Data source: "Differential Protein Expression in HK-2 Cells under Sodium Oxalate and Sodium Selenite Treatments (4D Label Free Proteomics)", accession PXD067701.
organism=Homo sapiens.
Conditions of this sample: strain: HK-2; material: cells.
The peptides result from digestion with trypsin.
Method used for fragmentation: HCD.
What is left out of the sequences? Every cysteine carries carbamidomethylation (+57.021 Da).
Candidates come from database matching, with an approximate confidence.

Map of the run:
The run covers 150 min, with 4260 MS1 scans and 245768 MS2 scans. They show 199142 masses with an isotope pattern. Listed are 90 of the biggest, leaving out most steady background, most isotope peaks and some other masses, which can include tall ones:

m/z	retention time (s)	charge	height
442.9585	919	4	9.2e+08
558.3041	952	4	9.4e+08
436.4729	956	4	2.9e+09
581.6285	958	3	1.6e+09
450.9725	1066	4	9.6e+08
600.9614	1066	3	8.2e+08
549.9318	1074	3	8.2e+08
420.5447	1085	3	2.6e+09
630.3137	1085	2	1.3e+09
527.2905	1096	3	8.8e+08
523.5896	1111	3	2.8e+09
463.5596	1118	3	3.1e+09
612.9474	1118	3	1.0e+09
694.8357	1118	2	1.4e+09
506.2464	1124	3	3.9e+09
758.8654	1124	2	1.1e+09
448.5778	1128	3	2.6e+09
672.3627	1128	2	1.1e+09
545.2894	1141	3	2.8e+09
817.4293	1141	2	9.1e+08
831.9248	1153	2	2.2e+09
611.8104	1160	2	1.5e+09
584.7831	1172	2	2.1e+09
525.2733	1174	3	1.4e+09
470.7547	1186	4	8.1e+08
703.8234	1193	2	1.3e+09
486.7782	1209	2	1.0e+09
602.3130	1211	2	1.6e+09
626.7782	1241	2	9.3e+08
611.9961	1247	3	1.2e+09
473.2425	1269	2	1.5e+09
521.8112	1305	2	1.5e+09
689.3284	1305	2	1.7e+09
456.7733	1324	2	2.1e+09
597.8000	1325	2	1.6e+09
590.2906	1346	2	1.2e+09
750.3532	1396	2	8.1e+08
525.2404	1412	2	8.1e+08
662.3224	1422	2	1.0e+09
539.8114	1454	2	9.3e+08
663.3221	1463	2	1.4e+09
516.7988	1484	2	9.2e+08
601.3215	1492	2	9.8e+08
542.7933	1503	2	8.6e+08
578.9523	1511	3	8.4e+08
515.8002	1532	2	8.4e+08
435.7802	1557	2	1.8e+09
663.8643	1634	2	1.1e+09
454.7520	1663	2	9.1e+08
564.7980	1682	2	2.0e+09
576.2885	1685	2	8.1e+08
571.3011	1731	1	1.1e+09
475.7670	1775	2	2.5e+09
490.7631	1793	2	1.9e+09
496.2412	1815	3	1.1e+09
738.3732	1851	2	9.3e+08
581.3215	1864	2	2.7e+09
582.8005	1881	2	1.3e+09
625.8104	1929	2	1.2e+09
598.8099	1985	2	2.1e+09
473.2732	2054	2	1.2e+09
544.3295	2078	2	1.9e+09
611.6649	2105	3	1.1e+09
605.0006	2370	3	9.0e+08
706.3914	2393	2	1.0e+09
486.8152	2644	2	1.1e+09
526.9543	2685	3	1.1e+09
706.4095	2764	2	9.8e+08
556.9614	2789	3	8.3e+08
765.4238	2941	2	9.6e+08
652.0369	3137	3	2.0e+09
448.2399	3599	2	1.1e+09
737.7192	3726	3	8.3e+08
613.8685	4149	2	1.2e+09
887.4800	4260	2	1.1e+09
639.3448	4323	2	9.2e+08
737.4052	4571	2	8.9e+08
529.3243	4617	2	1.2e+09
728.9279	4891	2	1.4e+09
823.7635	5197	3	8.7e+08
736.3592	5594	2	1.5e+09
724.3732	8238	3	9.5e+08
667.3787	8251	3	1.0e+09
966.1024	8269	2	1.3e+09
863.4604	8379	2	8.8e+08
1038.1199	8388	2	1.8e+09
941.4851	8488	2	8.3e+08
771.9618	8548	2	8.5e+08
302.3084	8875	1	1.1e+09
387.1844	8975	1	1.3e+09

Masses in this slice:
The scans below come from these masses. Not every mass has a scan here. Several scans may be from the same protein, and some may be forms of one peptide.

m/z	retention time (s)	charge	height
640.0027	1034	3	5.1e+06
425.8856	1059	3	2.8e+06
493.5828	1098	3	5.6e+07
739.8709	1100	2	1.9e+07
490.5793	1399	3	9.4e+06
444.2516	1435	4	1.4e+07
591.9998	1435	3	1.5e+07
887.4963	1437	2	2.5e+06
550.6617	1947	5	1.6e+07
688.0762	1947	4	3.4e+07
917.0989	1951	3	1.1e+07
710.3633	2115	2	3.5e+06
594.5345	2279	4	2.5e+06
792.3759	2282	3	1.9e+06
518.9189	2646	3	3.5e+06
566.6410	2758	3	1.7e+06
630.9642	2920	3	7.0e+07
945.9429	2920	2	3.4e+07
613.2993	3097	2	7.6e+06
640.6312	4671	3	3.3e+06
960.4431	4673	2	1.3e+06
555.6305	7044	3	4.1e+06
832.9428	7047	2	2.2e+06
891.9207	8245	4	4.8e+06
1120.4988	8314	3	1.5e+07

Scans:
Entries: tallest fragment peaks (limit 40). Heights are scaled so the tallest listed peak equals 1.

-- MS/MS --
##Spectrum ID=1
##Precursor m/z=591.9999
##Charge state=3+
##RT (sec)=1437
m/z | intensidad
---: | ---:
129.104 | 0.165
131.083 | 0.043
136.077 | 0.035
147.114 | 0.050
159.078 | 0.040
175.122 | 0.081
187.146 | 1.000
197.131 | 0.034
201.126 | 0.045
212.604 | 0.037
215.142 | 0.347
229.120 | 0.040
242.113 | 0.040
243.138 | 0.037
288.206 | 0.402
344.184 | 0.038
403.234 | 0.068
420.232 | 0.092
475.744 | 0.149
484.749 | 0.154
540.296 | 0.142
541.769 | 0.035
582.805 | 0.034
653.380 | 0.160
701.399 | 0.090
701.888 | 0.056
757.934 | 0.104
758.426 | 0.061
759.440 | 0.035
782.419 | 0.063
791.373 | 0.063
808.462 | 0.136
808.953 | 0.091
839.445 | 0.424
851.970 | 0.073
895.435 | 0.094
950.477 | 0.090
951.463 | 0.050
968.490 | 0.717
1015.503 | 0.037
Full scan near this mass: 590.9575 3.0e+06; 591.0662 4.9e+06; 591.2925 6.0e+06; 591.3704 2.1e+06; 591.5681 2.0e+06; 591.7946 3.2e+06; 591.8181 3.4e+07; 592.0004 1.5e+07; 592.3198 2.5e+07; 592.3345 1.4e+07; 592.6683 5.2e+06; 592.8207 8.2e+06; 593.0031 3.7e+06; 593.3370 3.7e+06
What it could be:
  ASTLLRDEELEEIKK - 90%
Matched peaks:
mz,ion
129.104,y1-H2O
131.083,a2
147.114,y1
159.078,b2
242.113,b3-H2O
701.399,y11++
757.934,y12++
808.462,y13++
851.970,y14++
1015.503,b9

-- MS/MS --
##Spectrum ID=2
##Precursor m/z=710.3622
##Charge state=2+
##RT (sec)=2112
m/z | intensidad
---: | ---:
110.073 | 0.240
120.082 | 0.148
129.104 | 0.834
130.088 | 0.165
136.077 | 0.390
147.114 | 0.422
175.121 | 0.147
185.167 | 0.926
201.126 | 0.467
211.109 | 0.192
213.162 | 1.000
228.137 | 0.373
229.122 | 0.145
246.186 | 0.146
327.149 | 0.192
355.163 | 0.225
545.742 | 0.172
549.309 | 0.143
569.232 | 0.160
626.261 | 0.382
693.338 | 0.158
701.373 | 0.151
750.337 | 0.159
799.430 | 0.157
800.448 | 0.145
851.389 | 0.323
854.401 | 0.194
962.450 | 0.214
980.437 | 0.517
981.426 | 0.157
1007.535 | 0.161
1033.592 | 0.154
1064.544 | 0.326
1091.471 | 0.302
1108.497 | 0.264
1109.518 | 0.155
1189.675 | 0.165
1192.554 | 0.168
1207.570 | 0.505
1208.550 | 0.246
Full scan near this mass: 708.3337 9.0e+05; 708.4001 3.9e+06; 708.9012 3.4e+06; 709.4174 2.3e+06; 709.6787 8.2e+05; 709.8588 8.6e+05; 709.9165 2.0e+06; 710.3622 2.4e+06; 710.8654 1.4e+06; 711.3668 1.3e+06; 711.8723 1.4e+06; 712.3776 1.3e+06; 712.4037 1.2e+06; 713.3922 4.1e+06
What it could be:
  IVVQETMEDIDK - 99%
Matched peaks:
mz,ion
129.104,y1-H2O
130.088,y1-NH3
147.114,y1
185.167,a2
201.126,internal DI-CO
213.162,b2
228.137,internal VQ
229.122,internal DI
545.742,y9-H2O++
750.337,y6
851.389,y7
980.437,y8
1091.471,y9-NH3
1108.497,y9
1207.570,y10

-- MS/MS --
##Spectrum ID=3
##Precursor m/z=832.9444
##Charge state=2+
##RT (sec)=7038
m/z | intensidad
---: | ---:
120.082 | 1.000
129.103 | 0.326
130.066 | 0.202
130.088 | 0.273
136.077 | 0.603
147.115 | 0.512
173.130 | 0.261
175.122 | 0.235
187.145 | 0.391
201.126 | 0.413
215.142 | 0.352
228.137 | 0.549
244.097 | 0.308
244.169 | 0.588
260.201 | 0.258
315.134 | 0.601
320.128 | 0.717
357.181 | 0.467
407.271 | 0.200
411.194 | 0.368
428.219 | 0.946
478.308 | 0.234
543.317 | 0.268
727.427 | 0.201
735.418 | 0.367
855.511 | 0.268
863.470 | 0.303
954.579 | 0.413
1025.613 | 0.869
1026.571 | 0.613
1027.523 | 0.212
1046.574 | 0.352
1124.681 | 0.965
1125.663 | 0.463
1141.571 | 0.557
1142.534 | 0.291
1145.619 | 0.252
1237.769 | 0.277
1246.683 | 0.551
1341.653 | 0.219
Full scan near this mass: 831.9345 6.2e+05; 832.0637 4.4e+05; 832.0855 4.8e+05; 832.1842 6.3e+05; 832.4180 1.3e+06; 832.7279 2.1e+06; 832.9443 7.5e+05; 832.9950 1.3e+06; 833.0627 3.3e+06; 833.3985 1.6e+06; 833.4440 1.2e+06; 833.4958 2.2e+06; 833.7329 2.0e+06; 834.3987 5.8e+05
What it could be:
  DGFVTVDELKDWIK - 90%
Matched peaks:
mz,ion
120.082,Imm-F
129.103,y1-H2O
130.088,y1-NH3
147.115,y1
260.201,y2
320.128,b3
1046.574,y8
1246.683,y10
Likely interfering peptide: INEAIVAVQAIIADPK [z=2] - b2 228.137, y2 244.169, b3 357.181, b4 428.219, y5 543.317, y9 954.579, y10 1025.613, y11 1124.681, y12 1237.769

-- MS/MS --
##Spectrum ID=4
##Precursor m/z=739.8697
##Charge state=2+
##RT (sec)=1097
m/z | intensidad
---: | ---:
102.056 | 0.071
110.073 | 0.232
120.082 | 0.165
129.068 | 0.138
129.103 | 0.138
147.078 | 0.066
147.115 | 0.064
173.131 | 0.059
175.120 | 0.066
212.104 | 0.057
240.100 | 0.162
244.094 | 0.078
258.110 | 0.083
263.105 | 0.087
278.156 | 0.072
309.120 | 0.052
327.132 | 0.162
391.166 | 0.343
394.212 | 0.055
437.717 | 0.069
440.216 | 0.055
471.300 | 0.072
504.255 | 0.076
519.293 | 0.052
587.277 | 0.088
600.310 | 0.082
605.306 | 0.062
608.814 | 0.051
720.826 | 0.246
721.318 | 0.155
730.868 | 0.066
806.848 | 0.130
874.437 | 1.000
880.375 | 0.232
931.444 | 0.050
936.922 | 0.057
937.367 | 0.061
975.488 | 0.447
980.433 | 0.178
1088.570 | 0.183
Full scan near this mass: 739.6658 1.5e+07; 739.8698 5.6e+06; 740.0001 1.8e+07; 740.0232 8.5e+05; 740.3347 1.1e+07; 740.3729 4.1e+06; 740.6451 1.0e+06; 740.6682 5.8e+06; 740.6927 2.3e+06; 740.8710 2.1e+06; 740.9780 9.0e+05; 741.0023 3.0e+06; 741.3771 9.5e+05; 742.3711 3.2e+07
What it could be:
  FDQLTPEESKER - 99%
Matched peaks:
mz,ion
102.056,Imm-E
120.082,Imm-F
175.120,y1
244.094,internal DQ
263.105,b2
391.166,b3
437.717,y7++
504.255,b4
519.293,y4
587.277,b5-H2O
600.310,y10-NH3++
605.306,b5
608.814,y10++
730.868,precursor-H2O++
874.437,y7
975.488,y8
1088.570,y9

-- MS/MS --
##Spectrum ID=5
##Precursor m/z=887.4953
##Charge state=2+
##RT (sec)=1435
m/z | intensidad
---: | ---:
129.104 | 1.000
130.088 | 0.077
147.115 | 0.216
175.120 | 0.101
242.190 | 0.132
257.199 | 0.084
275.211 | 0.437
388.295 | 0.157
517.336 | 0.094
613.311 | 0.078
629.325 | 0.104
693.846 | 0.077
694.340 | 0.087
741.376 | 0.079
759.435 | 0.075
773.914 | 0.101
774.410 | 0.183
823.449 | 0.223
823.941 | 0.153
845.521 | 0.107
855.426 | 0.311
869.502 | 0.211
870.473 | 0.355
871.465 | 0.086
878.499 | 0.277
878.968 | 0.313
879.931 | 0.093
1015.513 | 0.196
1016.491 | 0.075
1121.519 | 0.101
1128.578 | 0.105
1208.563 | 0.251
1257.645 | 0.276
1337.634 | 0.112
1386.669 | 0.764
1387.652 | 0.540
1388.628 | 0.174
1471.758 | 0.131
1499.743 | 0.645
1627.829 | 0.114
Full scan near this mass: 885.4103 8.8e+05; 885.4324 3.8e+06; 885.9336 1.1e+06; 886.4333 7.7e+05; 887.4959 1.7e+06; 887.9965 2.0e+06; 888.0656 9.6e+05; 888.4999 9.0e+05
What it could be:
  ASTLLRDEELEEIKK - 90%
Matched peaks:
mz,ion
129.104,y1-H2O
130.088,y1-NH3
147.115,y1
242.190,internal IK
257.199,y2-H2O
275.211,y2
388.295,y3
517.336,y4
629.325,b11++
693.846,b12++
741.376,b13-H2O++
871.465,y7-NH3
878.499,precursor-H2O++
878.968,precursor-NH3++
1015.513,b9
1128.578,b10
1257.645,b11
1386.669,b12
1499.743,b13
1627.829,b14

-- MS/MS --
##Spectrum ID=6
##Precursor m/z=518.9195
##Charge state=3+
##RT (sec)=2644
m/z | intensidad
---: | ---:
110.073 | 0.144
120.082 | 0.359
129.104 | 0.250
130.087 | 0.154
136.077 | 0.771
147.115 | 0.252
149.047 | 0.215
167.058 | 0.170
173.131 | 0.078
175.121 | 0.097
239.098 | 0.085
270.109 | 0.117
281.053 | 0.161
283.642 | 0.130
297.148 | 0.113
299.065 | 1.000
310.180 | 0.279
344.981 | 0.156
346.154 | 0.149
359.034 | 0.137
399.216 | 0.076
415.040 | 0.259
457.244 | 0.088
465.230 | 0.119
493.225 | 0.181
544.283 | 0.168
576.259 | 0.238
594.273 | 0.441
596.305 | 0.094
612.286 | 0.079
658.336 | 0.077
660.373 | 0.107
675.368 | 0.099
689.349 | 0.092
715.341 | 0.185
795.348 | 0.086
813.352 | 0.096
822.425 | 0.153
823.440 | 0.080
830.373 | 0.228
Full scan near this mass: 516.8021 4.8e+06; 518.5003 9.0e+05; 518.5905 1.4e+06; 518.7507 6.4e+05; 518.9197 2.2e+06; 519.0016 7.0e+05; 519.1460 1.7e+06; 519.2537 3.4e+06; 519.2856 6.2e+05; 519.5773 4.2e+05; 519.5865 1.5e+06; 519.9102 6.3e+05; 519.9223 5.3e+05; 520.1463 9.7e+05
What it could be:
  EPHFTLDGNSFYK - 99%
Matched peaks:
mz,ion
110.073,Imm-H
120.082,Imm-F
129.104,y1-H2O
130.087,y1-NH3
136.077,Imm-Y
147.115,y1
310.180,y2
346.154,b3-H2O
457.244,y3
493.225,b4-H2O
544.283,y4
594.273,b5-H2O
612.286,b5
658.336,y5
715.341,y6
813.352,y7-NH3
830.373,y7

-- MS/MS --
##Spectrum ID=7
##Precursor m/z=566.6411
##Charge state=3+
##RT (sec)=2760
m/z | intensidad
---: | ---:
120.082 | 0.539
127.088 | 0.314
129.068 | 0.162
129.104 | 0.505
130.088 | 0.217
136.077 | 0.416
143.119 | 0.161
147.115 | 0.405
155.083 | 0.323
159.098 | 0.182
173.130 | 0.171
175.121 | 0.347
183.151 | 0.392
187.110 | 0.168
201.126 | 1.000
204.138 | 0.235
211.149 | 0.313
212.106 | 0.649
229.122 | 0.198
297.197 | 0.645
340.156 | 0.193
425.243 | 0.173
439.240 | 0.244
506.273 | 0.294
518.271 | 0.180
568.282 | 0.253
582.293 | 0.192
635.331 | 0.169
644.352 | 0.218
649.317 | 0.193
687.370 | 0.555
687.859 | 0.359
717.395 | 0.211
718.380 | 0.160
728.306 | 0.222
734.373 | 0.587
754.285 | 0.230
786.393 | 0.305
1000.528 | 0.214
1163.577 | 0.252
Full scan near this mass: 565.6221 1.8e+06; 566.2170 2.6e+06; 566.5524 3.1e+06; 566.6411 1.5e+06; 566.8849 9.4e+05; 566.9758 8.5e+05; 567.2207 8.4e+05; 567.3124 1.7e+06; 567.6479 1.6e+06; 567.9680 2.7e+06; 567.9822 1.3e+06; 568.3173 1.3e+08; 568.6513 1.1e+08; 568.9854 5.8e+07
What it could be:
  GPGLPLYTLHSSVNDK - 90%
Matched peaks:
mz,ion
127.088,a2
129.104,y1-H2O
130.088,y1-NH3
136.077,Imm-Y
147.115,y1
155.083,b2
212.106,b3
229.122,y4-H2O++
582.293,y10++
649.317,y6
687.370,y12++
786.393,y7
1000.528,y9
1163.577,y10

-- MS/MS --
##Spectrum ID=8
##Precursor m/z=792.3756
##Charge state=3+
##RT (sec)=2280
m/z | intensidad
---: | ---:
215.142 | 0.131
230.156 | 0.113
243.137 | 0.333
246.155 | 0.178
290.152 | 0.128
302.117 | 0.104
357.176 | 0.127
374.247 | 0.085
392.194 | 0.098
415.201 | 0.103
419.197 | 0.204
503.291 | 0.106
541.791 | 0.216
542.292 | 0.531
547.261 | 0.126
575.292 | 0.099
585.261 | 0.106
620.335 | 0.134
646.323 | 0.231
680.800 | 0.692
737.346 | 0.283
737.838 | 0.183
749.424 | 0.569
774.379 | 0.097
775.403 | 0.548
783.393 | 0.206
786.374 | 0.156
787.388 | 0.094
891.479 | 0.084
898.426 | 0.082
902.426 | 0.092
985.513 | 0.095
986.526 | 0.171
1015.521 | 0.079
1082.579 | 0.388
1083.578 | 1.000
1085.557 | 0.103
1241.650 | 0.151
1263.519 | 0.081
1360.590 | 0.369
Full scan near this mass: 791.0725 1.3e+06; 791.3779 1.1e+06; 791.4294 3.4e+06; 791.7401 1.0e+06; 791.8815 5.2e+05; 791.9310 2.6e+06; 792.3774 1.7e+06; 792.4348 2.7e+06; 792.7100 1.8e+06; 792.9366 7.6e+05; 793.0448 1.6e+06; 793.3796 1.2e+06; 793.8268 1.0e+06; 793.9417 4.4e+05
What it could be:
  EETKDWILPSDYDHAEAEAR - 90%
Matched peaks:
mz,ion
246.155,y2
392.194,y7++
415.201,internal DWI
575.292,y5
585.261,b5-H2O
646.323,y6
680.800,y12++
737.346,y13++
783.393,y7
786.374,precursor-H2O+++
902.426,b7
1015.521,b8
1263.519,y11
1360.590,y12

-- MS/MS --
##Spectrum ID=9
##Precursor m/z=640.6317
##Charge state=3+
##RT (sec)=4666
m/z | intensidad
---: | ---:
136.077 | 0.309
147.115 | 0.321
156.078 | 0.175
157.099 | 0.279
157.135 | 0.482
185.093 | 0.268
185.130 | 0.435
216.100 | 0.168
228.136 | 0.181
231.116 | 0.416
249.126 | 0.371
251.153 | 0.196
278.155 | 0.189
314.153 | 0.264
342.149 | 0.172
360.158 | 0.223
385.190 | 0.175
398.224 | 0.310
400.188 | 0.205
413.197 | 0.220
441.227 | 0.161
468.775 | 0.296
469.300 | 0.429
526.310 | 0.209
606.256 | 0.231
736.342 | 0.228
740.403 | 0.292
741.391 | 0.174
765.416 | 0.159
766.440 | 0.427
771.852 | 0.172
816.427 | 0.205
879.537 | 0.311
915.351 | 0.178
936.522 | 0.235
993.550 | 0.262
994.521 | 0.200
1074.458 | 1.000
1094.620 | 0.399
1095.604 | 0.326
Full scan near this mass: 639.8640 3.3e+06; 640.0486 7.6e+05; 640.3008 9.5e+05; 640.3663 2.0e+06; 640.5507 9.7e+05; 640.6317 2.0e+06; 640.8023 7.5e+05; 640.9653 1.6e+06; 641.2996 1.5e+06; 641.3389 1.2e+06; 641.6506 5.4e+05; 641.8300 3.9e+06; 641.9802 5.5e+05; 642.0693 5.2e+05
What it could be:
  EFTAFLHPEEYDYMK - 99%
Matched peaks:
mz,ion
136.077,Imm-Y
147.115,y1
249.126,a2
278.155,y2
360.158,y5++
398.224,internal FLH
441.227,y3
606.256,y9++
736.342,y11++
771.852,y12++
1074.458,y8

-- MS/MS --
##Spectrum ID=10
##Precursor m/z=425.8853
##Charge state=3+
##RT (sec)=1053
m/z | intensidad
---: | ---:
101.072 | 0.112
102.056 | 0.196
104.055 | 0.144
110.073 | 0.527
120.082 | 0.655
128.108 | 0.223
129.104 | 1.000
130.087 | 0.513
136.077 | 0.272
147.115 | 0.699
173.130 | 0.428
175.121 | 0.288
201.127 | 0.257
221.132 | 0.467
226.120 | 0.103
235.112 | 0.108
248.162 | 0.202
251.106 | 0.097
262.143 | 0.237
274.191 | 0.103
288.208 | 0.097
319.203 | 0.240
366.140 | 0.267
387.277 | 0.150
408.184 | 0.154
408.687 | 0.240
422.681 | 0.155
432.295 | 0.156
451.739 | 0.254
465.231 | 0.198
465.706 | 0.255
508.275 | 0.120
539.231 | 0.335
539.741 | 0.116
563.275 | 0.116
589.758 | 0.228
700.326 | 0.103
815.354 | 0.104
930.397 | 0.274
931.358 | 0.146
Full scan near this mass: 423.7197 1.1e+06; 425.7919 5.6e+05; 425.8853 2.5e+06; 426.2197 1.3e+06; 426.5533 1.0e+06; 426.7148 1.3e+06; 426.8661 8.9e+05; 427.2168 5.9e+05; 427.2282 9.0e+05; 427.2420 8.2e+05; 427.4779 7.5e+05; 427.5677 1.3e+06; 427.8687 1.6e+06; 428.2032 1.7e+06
What it could be:
  M(+15.99)AD(-18.01)KDGDLIATK - 15%
  M(+15.99)ADKD(-18.01)GDLIATK - 10%
  M(+15.99)ADKDGD(-18.01)LIATK - 10%
The site of the modification is ambiguous.
Matched peaks (top candidate):
mz,ion
104.055,Imm-M
129.104,y1-H2O
130.087,y1-NH3
147.115,y1
248.162,y2
319.203,y3
366.140,b7++
422.681,b8++

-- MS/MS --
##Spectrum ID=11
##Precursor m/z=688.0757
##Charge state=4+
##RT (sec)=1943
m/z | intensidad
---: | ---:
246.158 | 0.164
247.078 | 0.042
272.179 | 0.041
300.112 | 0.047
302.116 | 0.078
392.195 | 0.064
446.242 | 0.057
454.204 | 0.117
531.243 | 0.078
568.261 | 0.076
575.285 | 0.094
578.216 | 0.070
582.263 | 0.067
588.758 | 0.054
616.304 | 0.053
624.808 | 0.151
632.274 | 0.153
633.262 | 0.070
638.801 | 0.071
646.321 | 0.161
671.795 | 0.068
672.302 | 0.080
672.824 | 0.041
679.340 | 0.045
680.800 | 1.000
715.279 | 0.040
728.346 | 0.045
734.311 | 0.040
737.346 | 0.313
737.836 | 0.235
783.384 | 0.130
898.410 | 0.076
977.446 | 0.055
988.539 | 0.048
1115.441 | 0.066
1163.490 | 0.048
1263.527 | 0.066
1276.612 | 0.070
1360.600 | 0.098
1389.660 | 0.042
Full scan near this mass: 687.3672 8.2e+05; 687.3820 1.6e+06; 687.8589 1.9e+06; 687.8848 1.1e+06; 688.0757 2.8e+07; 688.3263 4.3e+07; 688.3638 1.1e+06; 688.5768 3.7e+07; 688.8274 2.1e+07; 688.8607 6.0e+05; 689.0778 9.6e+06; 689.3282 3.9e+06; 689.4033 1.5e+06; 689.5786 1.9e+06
Relative to scan 8, the neutral mass is about 374.17 Da heavier. The peaks in common include scan 8's y5, y6, y7, y7++, y11, y12, y12++ and y13++. Moved by the same mass: that scan's b7 to 1276.612 (b10 here).
What it could be:
  MDKEETKDWILPSDYDHAEAEAR - 99%
Matched peaks:
mz,ion
246.158,y2
247.078,b2
302.116,internal DW
392.195,y7++
446.242,y4
454.204,y12+++
531.243,y9++
575.285,y5
578.216,internal PSDYD
582.263,b9++
588.758,y10++
632.274,y11++
633.262,b5
638.801,b10++
646.321,y6
671.795,y12-H2O++
672.302,y12-H2O++ M+1
680.800,y12++
715.279,internal PSDYDH
728.346,y13-H2O++
734.311,b6
737.346,y13++
783.384,y7
898.410,y8
977.446,b8
1263.527,y11
1276.612,b10
1360.600,y12

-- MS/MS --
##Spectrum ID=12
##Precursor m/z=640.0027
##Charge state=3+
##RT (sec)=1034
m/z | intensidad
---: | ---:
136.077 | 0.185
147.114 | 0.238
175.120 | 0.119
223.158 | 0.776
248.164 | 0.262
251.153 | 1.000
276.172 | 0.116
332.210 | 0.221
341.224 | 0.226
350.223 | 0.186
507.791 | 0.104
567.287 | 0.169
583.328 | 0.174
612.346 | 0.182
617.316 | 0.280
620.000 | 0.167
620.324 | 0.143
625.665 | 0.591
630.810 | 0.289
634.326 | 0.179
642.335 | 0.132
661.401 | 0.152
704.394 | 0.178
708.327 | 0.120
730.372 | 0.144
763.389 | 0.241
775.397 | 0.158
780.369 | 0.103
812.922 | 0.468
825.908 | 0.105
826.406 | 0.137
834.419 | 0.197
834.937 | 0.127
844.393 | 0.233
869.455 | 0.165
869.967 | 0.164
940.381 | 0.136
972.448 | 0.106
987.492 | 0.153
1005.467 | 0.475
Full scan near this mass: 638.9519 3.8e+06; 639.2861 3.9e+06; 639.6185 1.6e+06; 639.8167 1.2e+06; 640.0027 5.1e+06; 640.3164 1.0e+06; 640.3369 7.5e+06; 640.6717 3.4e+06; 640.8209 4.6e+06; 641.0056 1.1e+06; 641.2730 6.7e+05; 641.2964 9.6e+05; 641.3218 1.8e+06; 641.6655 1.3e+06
What it could be:
  HLVYESDQNKDGK(+43.01)LTK - 60%
  HLVYESDQNK(+43.01)DGKLTK - 25%
The site of the modification is ambiguous.
Matched peaks (top candidate):
mz,ion
136.077,Imm-Y
147.114,y1
223.158,a2
248.164,y2
251.153,b2
332.210,b3-H2O
350.223,b3
634.326,precursor-NH3+++
642.335,b5
704.394,y6
825.908,y14-NH3++
826.406,y14-NH3++ M+1
834.419,y14++
844.393,b7
972.448,b8

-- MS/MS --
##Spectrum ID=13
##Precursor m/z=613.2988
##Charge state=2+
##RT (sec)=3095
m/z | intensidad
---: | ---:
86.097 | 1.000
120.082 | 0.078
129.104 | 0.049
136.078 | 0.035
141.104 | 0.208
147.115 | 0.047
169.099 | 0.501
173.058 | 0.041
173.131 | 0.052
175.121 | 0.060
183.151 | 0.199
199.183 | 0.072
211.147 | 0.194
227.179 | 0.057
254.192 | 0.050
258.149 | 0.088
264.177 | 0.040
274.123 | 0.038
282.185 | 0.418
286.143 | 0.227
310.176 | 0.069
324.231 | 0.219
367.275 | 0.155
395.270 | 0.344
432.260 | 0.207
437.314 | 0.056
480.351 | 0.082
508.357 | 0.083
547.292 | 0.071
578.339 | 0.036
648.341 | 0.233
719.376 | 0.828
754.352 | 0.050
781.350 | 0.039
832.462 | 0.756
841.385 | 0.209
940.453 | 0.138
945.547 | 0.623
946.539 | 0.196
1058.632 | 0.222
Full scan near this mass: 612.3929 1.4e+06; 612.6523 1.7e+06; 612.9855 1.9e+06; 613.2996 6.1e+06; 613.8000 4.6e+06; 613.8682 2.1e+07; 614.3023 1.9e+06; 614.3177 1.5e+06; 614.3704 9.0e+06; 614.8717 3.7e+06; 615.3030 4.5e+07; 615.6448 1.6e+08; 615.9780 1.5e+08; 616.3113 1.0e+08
What it could be:
  DGLVSWEEYK - 90%
Matched peaks:
mz,ion
86.097,Imm-L/I
129.104,y1-H2O
136.078,Imm-Y
147.115,y1
173.058,b2
258.149,a3
286.143,b3
310.176,y2
754.352,y5
841.385,y6
940.453,y7

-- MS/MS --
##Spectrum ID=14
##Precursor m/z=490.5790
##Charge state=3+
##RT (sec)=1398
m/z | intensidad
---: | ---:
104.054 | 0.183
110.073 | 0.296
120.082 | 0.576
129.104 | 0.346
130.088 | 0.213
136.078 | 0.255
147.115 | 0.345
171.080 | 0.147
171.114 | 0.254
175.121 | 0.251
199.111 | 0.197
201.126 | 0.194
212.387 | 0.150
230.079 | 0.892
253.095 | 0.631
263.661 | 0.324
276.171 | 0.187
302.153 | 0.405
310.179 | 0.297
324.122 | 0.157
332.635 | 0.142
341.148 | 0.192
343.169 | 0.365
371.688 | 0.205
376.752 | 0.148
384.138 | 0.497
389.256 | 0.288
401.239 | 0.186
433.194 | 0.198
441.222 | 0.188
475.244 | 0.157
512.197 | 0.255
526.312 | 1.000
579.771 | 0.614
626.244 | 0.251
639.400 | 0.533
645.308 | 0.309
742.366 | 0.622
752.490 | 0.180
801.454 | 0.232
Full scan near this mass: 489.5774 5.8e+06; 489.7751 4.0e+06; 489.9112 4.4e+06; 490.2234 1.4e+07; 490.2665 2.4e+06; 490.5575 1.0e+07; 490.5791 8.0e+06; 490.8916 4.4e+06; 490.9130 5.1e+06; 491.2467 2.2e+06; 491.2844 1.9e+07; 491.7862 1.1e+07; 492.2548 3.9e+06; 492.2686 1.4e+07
What it could be:
  LPTPEDNLDHYR - 30%
Matched peaks:
mz,ion
110.073,Imm-H
136.078,Imm-Y
175.121,y1
343.169,y5-H2O++
475.244,y3
579.771,y9++

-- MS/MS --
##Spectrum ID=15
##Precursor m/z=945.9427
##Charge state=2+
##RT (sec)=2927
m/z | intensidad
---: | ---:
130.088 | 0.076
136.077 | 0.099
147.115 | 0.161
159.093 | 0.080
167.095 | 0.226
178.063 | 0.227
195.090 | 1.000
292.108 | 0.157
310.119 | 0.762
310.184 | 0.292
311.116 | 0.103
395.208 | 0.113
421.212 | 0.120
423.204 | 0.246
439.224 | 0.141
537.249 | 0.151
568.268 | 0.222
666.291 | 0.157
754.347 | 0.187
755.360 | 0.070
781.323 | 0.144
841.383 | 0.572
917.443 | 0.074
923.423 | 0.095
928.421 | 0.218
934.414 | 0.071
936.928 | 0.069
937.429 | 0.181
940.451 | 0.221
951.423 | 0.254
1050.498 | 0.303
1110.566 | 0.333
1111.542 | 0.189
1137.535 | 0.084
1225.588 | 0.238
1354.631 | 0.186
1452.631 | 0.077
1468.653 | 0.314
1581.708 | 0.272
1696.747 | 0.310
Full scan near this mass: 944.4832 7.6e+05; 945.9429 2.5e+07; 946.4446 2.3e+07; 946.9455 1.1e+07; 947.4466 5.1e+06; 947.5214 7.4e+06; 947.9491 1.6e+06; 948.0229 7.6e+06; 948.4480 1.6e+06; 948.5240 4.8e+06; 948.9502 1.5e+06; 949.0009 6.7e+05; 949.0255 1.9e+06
Compared with scan 13, the neutral mass is about 665.29 Da heavier. Shared peaks include scan 13's y1, y5, y6 and y7. Moved by the same mass: scan 13's b3 to 951.423 (b9 here).
What it could be:
  GHDLNEDGLVSWEEYK - 99%
Matched peaks:
mz,ion
130.088,y1-NH3
136.077,Imm-Y
147.115,y1
159.093,Imm-W
167.095,a2
195.090,b2
292.108,b3-H2O
310.119,b3
395.208,a4
421.212,y3-H2O
423.204,b4
439.224,y3
537.249,b5
568.268,y4
666.291,b6
754.347,y5
781.323,b7
841.383,y6
923.423,y7-NH3
936.928,precursor-H2O++
937.429,precursor-NH3++
940.451,y7
951.423,b9
1050.498,b10
1110.566,y9
1137.535,b11
1225.588,y10
1354.631,y11
1581.708,b14

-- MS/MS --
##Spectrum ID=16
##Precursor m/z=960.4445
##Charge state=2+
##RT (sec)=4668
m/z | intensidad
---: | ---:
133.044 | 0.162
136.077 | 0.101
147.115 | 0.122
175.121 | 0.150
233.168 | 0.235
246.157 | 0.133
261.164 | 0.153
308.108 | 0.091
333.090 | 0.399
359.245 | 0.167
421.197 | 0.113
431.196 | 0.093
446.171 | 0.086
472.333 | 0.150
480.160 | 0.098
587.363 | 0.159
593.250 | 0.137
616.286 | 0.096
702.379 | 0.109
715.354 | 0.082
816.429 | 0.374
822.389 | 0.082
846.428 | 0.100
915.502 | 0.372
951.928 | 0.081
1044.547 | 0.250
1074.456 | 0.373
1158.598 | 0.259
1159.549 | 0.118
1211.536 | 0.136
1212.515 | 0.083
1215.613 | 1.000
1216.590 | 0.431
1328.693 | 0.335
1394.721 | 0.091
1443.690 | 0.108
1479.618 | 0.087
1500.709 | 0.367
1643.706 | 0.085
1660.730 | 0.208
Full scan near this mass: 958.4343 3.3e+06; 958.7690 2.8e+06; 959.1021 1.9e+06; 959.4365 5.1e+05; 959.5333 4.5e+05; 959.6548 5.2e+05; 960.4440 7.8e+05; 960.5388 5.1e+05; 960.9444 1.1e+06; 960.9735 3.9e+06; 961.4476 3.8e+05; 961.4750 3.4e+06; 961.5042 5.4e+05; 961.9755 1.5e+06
What it could be:
  EFTAFLHPEEYDYMK - 60%
Matched peaks:
mz,ion
136.077,Imm-Y
147.115,y1
431.196,b4-H2O
822.389,y13++
846.428,b7
951.928,precursor-NH3++
1074.456,y8
1211.536,y9
1479.618,b12

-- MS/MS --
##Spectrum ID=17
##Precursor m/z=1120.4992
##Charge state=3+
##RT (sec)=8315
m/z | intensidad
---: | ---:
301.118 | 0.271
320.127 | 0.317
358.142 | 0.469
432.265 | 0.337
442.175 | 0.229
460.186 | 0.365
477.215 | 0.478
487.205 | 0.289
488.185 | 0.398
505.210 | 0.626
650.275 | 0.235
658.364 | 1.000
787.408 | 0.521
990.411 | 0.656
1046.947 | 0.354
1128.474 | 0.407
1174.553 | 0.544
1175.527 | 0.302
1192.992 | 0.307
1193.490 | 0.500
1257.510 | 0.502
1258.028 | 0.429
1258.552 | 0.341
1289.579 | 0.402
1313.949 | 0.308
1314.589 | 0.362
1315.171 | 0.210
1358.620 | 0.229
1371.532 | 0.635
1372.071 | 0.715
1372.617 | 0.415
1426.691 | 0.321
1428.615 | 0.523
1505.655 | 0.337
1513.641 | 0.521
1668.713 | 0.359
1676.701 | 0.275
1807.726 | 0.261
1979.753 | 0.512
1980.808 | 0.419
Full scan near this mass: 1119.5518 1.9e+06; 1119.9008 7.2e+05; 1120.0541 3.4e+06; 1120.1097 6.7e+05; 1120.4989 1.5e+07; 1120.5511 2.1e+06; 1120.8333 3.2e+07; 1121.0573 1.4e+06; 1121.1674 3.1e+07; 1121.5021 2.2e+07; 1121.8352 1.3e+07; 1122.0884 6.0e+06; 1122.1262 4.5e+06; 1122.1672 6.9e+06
What it could be:
  NADGFIDLEEYIGDMYSHDGNTDEPEWVK - 99%
Matched peaks:
mz,ion
301.118,b3
320.127,internal DGF
358.142,b4
432.265,y3
477.215,a5
487.205,b5-H2O
488.185,b5-NH3
505.210,b5
658.364,y5
787.408,y6
990.411,y17++
1046.947,y18++
1128.474,y19++
1174.553,y10
1192.992,y20++
1193.490,y20++ M+1
1257.510,y21++
1289.579,y11
1513.641,y13
1676.701,y14
1807.726,y15

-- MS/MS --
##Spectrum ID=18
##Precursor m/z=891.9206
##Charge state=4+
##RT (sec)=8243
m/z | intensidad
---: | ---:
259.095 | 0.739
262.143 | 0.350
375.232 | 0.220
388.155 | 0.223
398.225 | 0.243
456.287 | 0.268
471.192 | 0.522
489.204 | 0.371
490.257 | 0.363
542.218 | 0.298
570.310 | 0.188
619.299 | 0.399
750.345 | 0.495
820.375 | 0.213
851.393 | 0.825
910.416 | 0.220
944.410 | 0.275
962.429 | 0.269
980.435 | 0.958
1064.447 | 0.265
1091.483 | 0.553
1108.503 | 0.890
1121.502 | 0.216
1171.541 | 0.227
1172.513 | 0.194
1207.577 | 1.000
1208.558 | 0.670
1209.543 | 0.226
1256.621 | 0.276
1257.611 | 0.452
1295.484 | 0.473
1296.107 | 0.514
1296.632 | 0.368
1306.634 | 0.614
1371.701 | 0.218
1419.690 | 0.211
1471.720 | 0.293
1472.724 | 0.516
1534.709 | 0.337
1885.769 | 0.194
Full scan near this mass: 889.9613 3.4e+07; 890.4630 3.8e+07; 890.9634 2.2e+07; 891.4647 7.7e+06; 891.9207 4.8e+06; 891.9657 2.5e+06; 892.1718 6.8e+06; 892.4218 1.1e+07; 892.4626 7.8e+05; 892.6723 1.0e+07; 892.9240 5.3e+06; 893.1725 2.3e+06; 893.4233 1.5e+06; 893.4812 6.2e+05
Compared with scan 2, this peptide measures about 2144.94 Da heavier. Shared peaks include that scan's y6, y7, y8, y9 and y10.
What it could be:
  EEFTAFLHPEEYDYMKDIVVQETMEDIDK - 90%
Matched peaks:
mz,ion
259.095,b2
262.143,y2
375.232,y3
388.155,b3-H2O
398.225,internal FLH
456.287,internal KDIV
489.204,b4-H2O
490.257,y4
619.299,y5
750.345,y6
851.393,y7
962.429,y8-H2O
980.435,y8
1091.483,y9-NH3
1108.503,y9
1121.502,b18-NH3++
1207.577,y10
1306.634,y11

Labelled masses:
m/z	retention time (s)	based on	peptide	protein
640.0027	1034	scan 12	HLVYESDQNKDGK(+43.01)LTK (site uncertain)	CALU
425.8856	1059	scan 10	M(+15.99)AD(-18.01)KDGDLIATK (only a guess)	CALU, if the peptide is right
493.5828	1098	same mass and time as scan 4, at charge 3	FDQLTPEESKER	CALU
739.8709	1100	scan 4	FDQLTPEESKER	CALU
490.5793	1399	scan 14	LPTPEDNLDHYR (only a guess)	DPP4, if the peptide is right
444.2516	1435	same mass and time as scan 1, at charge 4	ASTLLRDEELEEIKK	CHP1
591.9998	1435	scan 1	ASTLLRDEELEEIKK	CHP1
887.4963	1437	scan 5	ASTLLRDEELEEIKK	CHP1
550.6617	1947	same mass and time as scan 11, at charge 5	MDKEETKDWILPSDYDHAEAEAR	CALU
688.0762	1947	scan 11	MDKEETKDWILPSDYDHAEAEAR	CALU
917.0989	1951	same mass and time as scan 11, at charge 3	MDKEETKDWILPSDYDHAEAEAR	CALU
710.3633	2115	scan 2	IVVQETMEDIDK	CALU
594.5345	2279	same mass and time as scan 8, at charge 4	EETKDWILPSDYDHAEAEAR	CALU
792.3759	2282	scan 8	EETKDWILPSDYDHAEAEAR	CALU
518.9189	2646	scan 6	EPHFTLDGNSFYK	DPP4
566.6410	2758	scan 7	GPGLPLYTLHSSVNDK	DPP4
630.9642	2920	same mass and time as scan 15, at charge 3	GHDLNEDGLVSWEEYK	CALU
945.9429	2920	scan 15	GHDLNEDGLVSWEEYK	CALU
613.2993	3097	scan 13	DGLVSWEEYK	CALU
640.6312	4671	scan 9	EFTAFLHPEEYDYMK	CALU
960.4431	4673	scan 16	EFTAFLHPEEYDYMK (uncertain)	CALU, if the peptide is right
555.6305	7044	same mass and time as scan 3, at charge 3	DGFVTVDELKDWIK	CALU
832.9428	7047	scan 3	DGFVTVDELKDWIK	CALU
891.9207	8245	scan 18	EEFTAFLHPEEYDYMKDIVVQETMEDIDK	CALU
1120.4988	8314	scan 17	NADGFIDLEEYIGDMYSHDGNTDEPEWVK	CALU

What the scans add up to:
- Scans 2, 3, 4, 8, 9, 11, 12, 13, 15, 17 and 18: 11 peptides of Calumenin (CALU, O43852). These scans cover residues 61-72, 85-98, 115-130, 174-231 and 249-287 of its 315 residues. Scans 10 and 16 may belong here too.
- Scans 6 and 7: 2 peptides of Dipeptidyl peptidase 4 (DPP4, P27487). These scans cover residues 361-373 and 474-489 of its 766 residues. Scan 14 may belong here too.